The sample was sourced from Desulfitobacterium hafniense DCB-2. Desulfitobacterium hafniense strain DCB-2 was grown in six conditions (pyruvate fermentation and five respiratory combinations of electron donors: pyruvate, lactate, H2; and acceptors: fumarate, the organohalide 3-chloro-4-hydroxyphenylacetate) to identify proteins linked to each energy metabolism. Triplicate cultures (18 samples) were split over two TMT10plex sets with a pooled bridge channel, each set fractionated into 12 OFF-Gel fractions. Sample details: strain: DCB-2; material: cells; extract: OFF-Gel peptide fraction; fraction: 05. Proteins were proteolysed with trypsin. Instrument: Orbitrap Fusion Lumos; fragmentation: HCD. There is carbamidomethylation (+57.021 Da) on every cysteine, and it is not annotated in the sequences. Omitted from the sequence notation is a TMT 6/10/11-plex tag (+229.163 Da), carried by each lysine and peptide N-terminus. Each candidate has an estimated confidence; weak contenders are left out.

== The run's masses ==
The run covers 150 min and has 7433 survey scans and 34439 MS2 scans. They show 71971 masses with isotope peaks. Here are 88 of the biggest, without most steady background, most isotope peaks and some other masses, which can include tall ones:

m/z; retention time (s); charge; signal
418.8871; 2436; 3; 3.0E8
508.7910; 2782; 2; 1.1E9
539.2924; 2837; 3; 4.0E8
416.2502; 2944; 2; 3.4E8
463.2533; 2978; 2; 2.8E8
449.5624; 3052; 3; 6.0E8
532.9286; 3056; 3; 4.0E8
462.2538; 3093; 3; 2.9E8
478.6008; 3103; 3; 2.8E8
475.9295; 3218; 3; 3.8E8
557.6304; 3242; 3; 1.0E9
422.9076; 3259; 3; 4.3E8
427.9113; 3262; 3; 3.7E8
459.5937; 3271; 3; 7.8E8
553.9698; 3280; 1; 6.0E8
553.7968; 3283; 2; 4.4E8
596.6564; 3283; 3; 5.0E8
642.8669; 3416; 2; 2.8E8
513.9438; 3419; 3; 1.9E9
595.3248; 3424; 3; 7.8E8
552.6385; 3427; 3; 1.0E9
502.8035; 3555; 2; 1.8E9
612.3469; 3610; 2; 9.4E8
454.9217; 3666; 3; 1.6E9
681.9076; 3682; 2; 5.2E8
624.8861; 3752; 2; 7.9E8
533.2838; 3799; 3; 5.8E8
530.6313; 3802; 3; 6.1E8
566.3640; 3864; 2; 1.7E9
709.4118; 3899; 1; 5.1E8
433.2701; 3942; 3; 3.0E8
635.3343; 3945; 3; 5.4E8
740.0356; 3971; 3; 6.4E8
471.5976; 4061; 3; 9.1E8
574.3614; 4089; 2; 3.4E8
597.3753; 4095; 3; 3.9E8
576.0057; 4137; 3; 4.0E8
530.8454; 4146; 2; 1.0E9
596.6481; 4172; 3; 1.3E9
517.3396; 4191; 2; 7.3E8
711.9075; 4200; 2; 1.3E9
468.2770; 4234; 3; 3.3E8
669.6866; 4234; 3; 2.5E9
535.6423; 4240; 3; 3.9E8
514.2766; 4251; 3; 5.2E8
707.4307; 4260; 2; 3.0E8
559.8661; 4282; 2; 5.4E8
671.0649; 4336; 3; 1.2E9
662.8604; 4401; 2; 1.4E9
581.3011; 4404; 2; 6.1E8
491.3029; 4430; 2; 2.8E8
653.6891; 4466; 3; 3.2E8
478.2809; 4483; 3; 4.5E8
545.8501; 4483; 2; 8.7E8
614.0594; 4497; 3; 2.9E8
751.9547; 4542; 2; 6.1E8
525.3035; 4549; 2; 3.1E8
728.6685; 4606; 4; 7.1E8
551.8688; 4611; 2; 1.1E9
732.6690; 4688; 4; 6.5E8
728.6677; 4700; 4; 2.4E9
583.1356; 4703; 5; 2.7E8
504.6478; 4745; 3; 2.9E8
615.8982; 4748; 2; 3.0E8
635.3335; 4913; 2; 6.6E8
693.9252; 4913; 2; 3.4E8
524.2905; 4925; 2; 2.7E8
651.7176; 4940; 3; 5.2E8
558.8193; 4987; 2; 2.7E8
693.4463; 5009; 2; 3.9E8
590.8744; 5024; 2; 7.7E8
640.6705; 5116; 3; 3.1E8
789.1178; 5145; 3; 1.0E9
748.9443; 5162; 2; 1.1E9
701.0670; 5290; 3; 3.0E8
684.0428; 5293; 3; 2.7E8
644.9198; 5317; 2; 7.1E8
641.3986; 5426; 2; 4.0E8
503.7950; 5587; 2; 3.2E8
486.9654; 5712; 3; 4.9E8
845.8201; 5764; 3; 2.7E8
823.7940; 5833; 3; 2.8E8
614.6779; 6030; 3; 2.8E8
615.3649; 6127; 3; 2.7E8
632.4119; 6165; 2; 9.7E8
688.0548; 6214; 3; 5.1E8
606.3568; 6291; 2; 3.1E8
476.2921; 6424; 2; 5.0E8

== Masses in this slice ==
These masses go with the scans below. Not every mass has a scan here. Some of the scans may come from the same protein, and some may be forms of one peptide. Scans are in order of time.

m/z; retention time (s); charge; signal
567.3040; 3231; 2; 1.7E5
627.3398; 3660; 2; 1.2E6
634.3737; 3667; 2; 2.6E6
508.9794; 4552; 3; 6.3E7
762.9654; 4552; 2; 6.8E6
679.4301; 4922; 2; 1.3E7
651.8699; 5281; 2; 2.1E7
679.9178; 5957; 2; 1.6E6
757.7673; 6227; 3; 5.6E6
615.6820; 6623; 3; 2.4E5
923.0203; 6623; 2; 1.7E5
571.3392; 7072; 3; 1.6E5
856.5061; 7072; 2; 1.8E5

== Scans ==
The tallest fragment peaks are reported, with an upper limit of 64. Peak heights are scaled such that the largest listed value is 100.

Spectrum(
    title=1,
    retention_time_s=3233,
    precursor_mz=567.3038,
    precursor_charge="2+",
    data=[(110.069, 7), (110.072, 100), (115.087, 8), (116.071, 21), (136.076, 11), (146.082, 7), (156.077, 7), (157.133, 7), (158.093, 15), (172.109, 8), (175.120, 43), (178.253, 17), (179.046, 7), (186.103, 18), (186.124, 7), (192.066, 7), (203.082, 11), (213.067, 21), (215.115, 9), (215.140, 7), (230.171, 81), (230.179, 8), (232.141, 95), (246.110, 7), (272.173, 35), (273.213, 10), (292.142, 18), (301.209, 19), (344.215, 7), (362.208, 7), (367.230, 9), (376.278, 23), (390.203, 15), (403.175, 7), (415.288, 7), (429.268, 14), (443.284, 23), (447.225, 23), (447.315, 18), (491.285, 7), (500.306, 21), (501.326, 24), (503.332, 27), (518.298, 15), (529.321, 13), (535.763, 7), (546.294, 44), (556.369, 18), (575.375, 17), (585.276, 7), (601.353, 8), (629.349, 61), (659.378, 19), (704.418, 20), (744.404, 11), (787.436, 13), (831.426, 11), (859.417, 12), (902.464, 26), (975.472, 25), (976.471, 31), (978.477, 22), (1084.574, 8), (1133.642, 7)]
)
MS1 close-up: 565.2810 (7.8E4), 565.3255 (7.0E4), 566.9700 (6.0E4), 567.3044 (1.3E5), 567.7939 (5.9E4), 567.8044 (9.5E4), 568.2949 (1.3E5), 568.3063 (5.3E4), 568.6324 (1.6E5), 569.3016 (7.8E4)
Rank 1: CGVIQDGR - secure, 99%
From: Delta-aminolevulinic acid dehydratase (Dhaf_3351, B8G2L9)
Peaks accounted for: 175.120 (y1), 232.141 (y2), 744.404 (y7), 390.203 (b1), 447.225 (b2), 546.294 (b3), 659.378 (b4), 787.436 (b5), 902.464 (b6), 158.093 (y1-NH3), 215.115 (y2-NH3), 362.208 (a1), 518.298 (a3), 230.171 (cleaved tag)

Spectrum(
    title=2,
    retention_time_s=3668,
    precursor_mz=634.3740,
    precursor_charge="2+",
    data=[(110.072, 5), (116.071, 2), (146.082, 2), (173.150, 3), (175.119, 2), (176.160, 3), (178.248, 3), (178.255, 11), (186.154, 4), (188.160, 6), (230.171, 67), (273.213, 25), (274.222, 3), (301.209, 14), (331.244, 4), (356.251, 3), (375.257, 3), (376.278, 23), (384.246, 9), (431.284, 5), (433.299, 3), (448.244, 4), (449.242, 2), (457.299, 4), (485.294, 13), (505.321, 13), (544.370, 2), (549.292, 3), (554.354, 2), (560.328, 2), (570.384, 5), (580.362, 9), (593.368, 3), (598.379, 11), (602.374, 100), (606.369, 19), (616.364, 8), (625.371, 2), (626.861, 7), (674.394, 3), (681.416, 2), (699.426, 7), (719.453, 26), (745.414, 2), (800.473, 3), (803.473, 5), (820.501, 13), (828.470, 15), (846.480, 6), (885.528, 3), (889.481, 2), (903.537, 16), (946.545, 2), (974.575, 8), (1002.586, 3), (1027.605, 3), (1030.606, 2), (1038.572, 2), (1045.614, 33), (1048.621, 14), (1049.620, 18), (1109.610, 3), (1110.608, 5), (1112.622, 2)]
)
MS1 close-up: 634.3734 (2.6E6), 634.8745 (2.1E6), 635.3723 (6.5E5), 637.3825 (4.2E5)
Rank 1: AM(+15.99)TITEK - secure, 99%
From: 3-isopropylmalate dehydratase large subunit (leuC, Q24XT4)
Peaks accounted for: 376.278 (y1), 505.321 (y2), 606.369 (y3), 719.453 (y4), 820.501 (y5), 301.209 (b1), 448.244 (b2), 549.292 (b3), 803.473 (y5-NH3), 903.537 (y6-CH4SO), 384.246 (b2-CH4SO), 485.294 (b3-CH4SO), 598.379 (b4-CH4SO), 699.426 (b5-CH4SO), 745.414 (b5-H2O), 828.470 (b6-CH4SO), 273.213 (a1), 602.374 (precursor-CH4SO^2), 625.371 (precursor-H2O^2), 230.171 (cleaved tag)

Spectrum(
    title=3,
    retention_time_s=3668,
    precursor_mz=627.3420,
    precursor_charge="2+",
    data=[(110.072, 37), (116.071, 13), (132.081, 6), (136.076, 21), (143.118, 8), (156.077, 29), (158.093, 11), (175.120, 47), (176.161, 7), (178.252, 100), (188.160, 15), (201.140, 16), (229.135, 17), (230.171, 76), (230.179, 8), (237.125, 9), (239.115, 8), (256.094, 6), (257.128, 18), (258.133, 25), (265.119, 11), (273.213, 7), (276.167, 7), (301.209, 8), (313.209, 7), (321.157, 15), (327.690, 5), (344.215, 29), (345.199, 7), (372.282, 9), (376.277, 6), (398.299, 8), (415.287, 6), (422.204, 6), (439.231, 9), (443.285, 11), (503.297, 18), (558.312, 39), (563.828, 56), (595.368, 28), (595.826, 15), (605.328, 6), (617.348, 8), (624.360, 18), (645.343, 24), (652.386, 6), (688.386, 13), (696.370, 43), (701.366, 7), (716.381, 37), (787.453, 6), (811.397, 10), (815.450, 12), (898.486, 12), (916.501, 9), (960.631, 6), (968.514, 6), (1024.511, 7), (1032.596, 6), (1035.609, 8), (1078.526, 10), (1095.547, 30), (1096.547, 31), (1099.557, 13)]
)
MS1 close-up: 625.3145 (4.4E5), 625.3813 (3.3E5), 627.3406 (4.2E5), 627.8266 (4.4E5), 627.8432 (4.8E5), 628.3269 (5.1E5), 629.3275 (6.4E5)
Rank 1: NVDSAVTYR - secure, 99%
From: Permease (Dhaf_0047, B8FY11)
Peaks accounted for: 175.120 (y1), 439.231 (y3), 696.370 (y6), 811.397 (y7), 344.215 (b1), 443.285 (b2), 558.312 (b3), 645.343 (b4), 716.381 (b5), 815.450 (b6), 916.501 (b7), 158.093 (y1-NH3), 321.157 (y2-NH3), 422.204 (y3-NH3), 898.486 (b7-H2O), 415.287 (a2), 617.348 (a4), 688.386 (a5), 787.453 (a6), 136.076 (Y immonium), 230.171 (cleaved tag)

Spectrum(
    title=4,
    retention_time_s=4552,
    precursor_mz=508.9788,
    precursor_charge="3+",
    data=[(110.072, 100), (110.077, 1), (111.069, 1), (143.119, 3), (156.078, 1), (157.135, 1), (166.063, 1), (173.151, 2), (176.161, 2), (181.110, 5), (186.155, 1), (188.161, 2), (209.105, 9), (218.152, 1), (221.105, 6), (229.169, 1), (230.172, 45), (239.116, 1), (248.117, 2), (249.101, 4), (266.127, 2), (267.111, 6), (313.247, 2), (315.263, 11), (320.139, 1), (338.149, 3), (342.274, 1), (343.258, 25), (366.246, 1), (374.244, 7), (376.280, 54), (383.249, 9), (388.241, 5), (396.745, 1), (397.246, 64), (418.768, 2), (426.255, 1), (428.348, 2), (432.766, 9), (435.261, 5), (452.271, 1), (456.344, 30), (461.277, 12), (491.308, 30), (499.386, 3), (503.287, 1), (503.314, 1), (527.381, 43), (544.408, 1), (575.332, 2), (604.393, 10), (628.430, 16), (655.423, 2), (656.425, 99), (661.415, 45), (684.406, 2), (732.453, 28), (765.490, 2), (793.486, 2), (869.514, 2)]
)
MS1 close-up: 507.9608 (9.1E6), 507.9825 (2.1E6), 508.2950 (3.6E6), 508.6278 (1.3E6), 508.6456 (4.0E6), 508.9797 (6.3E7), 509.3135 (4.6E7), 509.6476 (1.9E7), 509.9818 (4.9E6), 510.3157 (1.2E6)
Rank 1: ILAEHAGLDK - secure, 99%
From: 3-isopropylmalate dehydratase large subunit (leuC, Q24XT4)
Peaks accounted for: 376.280 (y1), 491.308 (y2), 604.393 (y3), 661.415 (y4), 732.453 (y5), 869.514 (y6), 435.261 (y6^2), 343.258 (b1), 456.344 (b2), 527.381 (b3), 656.425 (b4), 793.486 (b5), 397.246 (b5^2), 432.766 (b6^2), 461.277 (b7^2), 575.332 (b9^2), 426.255 (y6-H2O^2), 388.241 (b5-H2O^2), 452.271 (b7-H2O^2), 315.263 (a1), 428.348 (a2), 499.386 (a3), 628.430 (a4), 765.490 (a5), 181.110 (internal HA-CO), 209.105 (internal HA), 239.116 (internal EH-CO), 249.101 (internal EH-H2O), 266.127 (internal HAG), 267.111 (internal EH), 320.139 (internal AEH-H2O), 338.149 (internal AEH), 110.072 (H immonium), 230.172 (cleaved tag)

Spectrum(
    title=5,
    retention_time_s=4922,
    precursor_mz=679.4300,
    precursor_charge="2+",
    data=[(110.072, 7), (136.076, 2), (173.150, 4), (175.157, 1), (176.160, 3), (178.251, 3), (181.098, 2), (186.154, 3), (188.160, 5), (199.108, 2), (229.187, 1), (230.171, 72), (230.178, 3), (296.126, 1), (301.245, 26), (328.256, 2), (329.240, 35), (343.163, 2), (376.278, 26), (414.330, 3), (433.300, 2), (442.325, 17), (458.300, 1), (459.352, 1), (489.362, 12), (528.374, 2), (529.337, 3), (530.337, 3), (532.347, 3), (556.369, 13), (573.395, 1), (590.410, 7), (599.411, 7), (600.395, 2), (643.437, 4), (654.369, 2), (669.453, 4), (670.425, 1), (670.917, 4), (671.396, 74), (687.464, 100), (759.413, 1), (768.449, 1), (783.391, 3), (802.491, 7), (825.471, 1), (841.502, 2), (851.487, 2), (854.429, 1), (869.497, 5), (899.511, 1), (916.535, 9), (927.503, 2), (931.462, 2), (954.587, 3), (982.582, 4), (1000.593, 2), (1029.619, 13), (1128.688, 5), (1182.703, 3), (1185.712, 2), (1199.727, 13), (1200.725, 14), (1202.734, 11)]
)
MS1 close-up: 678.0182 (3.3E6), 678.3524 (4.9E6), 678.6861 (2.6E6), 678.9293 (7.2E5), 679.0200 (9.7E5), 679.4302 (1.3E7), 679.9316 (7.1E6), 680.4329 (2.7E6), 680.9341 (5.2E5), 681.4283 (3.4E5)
Rank 1: VLNDPTLK - secure, 99%
From: Delta-aminolevulinic acid dehydratase (Dhaf_3351, B8G2L9)
Peaks accounted for: 376.278 (y1), 489.362 (y2), 590.410 (y3), 687.464 (y4), 802.491 (y5), 916.535 (y6), 1029.619 (y7), 329.240 (b1), 442.325 (b2), 556.369 (b3), 671.396 (b4), 768.449 (b5), 869.497 (b6), 982.582 (b7), 669.453 (y4-H2O), 899.511 (y6-NH3), 654.369 (b4-NH3), 851.487 (b6-H2O), 301.245 (a1), 414.330 (a2), 528.374 (a3), 841.502 (a6), 954.587 (a7), 670.425 (precursor-H2O^2), 670.917 (precursor-NH3^2), 181.098 (internal PT-H2O), 199.108 (internal PT), 343.163 (internal LND), 230.171 (cleaved tag)
Apparently also in the isolation window: GYFADALHGDLSQQQR [z=3] - 759.413 (y6), 783.391 (b5), 854.429 (b6), 931.462 (y8)

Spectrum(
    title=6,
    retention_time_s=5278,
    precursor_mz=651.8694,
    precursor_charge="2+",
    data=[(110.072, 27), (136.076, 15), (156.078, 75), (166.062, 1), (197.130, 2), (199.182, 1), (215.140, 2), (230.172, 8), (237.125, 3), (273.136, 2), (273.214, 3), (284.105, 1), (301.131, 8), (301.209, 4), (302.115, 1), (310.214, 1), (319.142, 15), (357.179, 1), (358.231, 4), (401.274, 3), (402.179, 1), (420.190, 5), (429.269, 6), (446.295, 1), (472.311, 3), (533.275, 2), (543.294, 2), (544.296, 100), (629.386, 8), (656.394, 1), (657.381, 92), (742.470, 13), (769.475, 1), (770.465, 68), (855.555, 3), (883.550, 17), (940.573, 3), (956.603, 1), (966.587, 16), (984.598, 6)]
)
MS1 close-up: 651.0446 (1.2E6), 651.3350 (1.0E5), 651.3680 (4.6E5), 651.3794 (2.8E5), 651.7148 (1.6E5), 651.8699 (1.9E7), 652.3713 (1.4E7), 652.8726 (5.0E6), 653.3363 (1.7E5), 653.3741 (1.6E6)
Rank 1: AGADLIITYH - secure, 99%
From: Delta-aminolevulinic acid dehydratase (Dhaf_3351, B8G2L9)
Peaks accounted for: 156.078 (y1), 319.142 (y2), 420.190 (y3), 533.275 (y4), 301.209 (b1), 358.231 (b2), 429.269 (b3), 544.296 (b4), 657.381 (b5), 770.465 (b6), 883.550 (b7), 984.598 (b8), 301.131 (y2-H2O), 402.179 (y3-H2O), 966.587 (b8-H2O), 273.214 (a1), 401.274 (a3), 629.386 (a5), 742.470 (a6), 855.555 (a7), 956.603 (a8), 197.130 (internal IT-H2O), 215.140 (internal IT), 357.179 (internal GADL), 110.072 (H immonium), 136.076 (Y immonium), 230.172 (cleaved tag)

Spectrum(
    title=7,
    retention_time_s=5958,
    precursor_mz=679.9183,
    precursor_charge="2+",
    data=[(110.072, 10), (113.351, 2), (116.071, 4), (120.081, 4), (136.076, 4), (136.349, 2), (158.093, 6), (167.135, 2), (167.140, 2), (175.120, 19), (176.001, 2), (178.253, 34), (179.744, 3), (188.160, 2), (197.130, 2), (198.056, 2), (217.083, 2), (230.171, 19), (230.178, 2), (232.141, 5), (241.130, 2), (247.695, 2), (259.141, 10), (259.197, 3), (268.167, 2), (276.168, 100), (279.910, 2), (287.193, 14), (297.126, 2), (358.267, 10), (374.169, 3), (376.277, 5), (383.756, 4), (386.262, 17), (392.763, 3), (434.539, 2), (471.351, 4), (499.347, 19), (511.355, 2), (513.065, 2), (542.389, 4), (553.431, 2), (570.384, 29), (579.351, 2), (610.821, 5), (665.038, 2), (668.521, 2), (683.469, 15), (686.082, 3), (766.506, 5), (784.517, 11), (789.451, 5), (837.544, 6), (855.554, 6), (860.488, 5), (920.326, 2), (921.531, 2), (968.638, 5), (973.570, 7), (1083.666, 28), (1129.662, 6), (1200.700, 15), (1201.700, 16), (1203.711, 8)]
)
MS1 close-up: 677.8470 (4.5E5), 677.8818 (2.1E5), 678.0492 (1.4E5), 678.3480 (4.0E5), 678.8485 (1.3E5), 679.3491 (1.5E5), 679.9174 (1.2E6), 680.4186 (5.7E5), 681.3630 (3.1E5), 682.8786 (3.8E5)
Rank 1: GVLALTALDTR - secure, 99%
From: Extracellular solute-binding protein family 1 (Dhaf_4723, B8FYW6)
Peaks accounted for: 175.120 (y1), 276.168 (y2), 789.451 (y7), 860.488 (y8), 973.570 (y9), 287.193 (b1), 386.262 (b2), 499.347 (b3), 570.384 (b4), 683.469 (b5), 784.517 (b6), 855.554 (b7), 968.638 (b8), 1083.666 (b9), 158.093 (y1-NH3), 259.141 (y2-NH3), 374.169 (y3-NH3), 766.506 (b6-H2O), 837.544 (b7-H2O), 259.197 (a1), 358.267 (a2), 471.351 (a3), 542.389 (a4), 217.083 (internal DT), 230.171 (cleaved tag)

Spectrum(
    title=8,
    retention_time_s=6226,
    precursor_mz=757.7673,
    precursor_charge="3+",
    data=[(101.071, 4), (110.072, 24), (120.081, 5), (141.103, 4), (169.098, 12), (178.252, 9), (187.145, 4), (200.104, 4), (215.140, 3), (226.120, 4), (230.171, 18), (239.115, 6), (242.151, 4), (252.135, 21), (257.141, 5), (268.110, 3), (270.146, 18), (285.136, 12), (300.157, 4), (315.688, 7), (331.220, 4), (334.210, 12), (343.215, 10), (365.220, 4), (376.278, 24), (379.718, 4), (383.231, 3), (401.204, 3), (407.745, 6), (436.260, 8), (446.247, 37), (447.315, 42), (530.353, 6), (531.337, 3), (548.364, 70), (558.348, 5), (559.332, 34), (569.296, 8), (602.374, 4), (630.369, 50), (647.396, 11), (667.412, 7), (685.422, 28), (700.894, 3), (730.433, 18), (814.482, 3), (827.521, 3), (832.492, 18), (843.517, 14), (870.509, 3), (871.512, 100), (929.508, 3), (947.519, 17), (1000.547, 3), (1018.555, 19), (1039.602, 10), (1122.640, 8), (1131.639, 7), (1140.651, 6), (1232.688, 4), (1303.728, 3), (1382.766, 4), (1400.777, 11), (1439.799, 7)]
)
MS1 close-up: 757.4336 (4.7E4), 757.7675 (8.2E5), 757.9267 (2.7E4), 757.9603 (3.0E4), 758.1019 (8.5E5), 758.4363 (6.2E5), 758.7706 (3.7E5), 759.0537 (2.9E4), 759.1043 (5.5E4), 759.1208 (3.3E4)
Rank 1: TDLAQLPATLADFHTAK - secure, 99%
From: Extracellular solute-binding protein family 1 (Dhaf_4723, B8FYW6)
Peaks accounted for: 376.278 (y1), 447.315 (y2), 548.364 (y3), 685.422 (y4), 343.215 (y4^2), 832.492 (y5), 947.519 (y6), 1018.555 (y7), 1131.639 (y8), 1232.688 (y9), 1303.728 (y10), 1400.777 (y11), 700.894 (y11^2), 331.220 (b1), 446.247 (b2), 559.332 (b3), 630.369 (b4), 871.512 (b6), 1039.602 (b8), 1140.651 (b9), 1439.799 (b12), 530.353 (y3-H2O), 667.412 (y4-H2O), 334.210 (y4-H2O^2), 814.482 (y5-H2O), 407.745 (y5-H2O^2), 929.508 (y6-H2O), 1000.547 (y7-H2O), 1382.766 (y11-H2O), 1122.640 (b9-H2O), 531.337 (a3), 602.374 (a4), 843.517 (a6), 141.103 (internal PA-CO), 169.098 (internal PA), 187.145 (internal TL-CO), 200.104 (internal AQ), 215.140 (internal TL), 239.115 (internal HT), 242.151 (internal QL), 252.135 (internal PAT-H2O), 257.141 (internal FH-CO), 270.146 (internal PAT), 285.136 (internal FH), 300.157 (internal DLA), 383.231 (internal LPAT), 401.204 (internal TLAD), 569.296 (internal PATLAD), 101.071 (Q immonium), 110.072 (H immonium), 120.081 (F immonium), 230.171 (cleaved tag)

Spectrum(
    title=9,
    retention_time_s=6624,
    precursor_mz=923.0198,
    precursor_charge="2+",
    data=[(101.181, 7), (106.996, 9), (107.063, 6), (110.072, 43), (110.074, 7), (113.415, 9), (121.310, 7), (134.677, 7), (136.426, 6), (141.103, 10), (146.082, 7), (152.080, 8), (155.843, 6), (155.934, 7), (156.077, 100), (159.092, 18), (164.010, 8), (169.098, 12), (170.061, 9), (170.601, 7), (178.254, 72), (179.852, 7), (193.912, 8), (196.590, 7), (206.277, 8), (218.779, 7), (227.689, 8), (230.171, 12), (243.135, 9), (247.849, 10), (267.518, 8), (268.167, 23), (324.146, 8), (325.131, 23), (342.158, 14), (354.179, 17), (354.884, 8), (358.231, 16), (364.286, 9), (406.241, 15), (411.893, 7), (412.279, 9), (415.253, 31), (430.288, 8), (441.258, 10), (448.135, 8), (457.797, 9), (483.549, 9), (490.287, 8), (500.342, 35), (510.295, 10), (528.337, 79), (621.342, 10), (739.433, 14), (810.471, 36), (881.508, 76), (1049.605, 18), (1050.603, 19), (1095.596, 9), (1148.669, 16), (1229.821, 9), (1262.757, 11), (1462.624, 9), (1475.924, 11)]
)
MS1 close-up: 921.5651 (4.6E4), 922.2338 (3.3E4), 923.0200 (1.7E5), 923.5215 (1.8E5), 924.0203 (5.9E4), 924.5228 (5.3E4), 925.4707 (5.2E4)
Rank 1: QGLPGGAAPAVIELWH - secure, 99%
From: Extracellular solute-binding protein family 1 (Dhaf_4723, B8FYW6)
Peaks accounted for: 156.077 (y1), 342.158 (y2), 358.231 (b1), 415.253 (b2), 528.337 (b3), 739.433 (b6), 810.471 (b7), 881.508 (b8), 1049.605 (b10), 1148.669 (b11), 324.146 (y2-H2O), 500.342 (a3), 141.103 (internal AP-CO), 169.098 (internal AP), 243.135 (internal IE), 268.167 (internal GLP), 354.179 (internal PGGAA), 510.295 (internal PAVIE), 110.072 (H immonium), 159.092 (W immonium), 230.171 (cleaved tag), 1050.603 (b10 iso1)

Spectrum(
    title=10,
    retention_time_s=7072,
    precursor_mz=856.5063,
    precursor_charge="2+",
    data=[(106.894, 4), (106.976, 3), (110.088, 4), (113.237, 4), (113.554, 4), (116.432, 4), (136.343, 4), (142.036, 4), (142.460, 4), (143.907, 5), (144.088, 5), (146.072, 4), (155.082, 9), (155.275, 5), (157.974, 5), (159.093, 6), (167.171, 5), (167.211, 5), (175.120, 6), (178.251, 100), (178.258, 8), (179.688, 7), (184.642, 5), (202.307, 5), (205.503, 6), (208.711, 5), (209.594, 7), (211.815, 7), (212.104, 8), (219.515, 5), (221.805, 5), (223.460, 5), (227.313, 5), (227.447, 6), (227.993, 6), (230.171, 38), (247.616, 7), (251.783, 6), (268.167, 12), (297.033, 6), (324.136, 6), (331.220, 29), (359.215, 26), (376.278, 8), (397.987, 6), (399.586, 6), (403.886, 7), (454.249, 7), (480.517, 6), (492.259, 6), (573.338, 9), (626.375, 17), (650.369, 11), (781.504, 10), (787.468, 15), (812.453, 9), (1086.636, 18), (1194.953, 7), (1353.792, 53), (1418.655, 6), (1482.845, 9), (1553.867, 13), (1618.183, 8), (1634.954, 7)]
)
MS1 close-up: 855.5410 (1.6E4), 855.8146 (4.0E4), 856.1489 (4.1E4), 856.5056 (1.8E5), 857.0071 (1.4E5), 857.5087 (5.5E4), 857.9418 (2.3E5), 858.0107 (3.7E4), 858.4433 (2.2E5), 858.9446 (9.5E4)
Rank 1: EPGLWLTIPLSTR - secure, 98%
From: Band 7 protein (Dhaf_0786, B8FWW4)
Peaks accounted for: 175.120 (y1), 573.338 (y5), 787.468 (y7), 1086.636 (y9), 1353.792 (y12), 359.215 (b1), 626.375 (b4), 812.453 (b5), 331.220 (a1), 268.167 (internal PGL), 454.249 (internal PGLW), 159.093 (W immonium), 230.171 (cleaved tag)

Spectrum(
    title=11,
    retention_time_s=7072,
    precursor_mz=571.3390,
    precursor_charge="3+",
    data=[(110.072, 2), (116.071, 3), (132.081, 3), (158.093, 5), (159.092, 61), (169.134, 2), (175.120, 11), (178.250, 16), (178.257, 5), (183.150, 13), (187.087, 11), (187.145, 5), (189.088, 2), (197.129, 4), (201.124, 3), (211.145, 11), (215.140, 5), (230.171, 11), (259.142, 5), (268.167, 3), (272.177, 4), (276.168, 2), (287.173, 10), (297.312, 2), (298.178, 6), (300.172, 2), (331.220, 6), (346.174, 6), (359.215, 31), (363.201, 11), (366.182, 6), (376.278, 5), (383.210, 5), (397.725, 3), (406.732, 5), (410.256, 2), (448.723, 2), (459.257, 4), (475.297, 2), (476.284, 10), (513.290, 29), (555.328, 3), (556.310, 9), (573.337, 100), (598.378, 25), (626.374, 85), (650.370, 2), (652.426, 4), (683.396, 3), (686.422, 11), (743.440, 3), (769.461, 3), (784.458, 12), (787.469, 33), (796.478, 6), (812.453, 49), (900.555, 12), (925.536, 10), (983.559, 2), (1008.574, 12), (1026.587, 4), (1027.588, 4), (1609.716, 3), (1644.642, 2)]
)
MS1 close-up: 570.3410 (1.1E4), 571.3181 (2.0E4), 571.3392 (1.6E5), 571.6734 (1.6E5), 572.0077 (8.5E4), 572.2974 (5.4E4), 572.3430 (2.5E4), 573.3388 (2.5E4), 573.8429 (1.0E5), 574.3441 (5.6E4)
The same neutral mass as scan 10, in a different charge state and at about the same time. Shared peaks include that scan's b1, b4, b5, y1, y5 and y7.
Rank 1: EPGLWLTIPLSTR - secure, 99%
From: Band 7 protein (Dhaf_0786, B8FWW4)
Peaks accounted for: 175.120 (y1), 276.168 (y2), 363.201 (y3), 476.284 (y4), 573.337 (y5), 287.173 (y5^2), 686.422 (y6), 787.469 (y7), 900.555 (y8), 359.215 (b1), 513.290 (b3), 626.374 (b4), 812.453 (b5), 925.536 (b6), 1026.587 (b7), 158.093 (y1-NH3), 259.142 (y2-NH3), 346.174 (y3-NH3), 459.257 (y4-NH3), 555.328 (y5-H2O), 556.310 (y5-NH3), 769.461 (y7-H2O), 1008.574 (b7-H2O), 331.220 (a1), 598.378 (a4), 784.458 (a5), 183.150 (internal IP-CO), 187.145 (internal LT-CO), 189.088 (internal ST), 197.129 (internal LT-H2O), 201.124 (internal LS), 211.145 (internal IP), 215.140 (internal LT), 268.167 (internal PGL), 272.177 (internal LW-CO), 298.178 (internal PLS), 300.172 (internal LW), 159.092 (W immonium), 230.171 (cleaved tag), 1027.588 (b7 iso1)

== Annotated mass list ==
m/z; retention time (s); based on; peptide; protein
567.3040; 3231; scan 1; CGVIQDGR; Delta-aminolevulinic acid dehydratase (B8G2L9)
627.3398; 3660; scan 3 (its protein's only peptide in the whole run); NVDSAVTYR; Permease (B8FY11) (rests on one peptide)
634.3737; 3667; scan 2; AM(+15.99)TITEK; leuC
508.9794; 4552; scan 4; ILAEHAGLDK; leuC
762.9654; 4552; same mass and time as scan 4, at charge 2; ILAEHAGLDK; leuC
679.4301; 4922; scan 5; VLNDPTLK; Delta-aminolevulinic acid dehydratase (B8G2L9)
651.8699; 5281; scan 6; AGADLIITYH; Delta-aminolevulinic acid dehydratase (B8G2L9)
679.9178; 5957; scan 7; GVLALTALDTR; Extracellular solute-binding protein family 1 (B8FYW6)
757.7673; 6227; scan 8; TDLAQLPATLADFHTAK; Extracellular solute-binding protein family 1 (B8FYW6)
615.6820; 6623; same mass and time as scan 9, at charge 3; QGLPGGAAPAVIELWH; Extracellular solute-binding protein family 1 (B8FYW6)
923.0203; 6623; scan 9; QGLPGGAAPAVIELWH; Extracellular solute-binding protein family 1 (B8FYW6)
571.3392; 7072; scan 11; EPGLWLTIPLSTR; Band 7 protein (B8FWW4)
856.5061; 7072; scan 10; EPGLWLTIPLSTR; Band 7 protein (B8FWW4)

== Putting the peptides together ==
- Scans 1, 5 and 6: 3 peptides of Delta-aminolevulinic acid dehydratase (Dhaf_3351, B8G2L9). These scans cover residues 129-144 and 304-313 of its 326 residues.
- Scans 2 and 4: 2 peptides of 3-isopropylmalate dehydratase large subunit (leuC, Q24XT4). These scans cover residues 2-18 of its 421 residues.
- Scans 7, 8 and 9: 3 peptides of Extracellular solute-binding protein family 1 (Dhaf_4723, B8FYW6). These scans cover residues 34-49 and 157-184 of its 395 residues.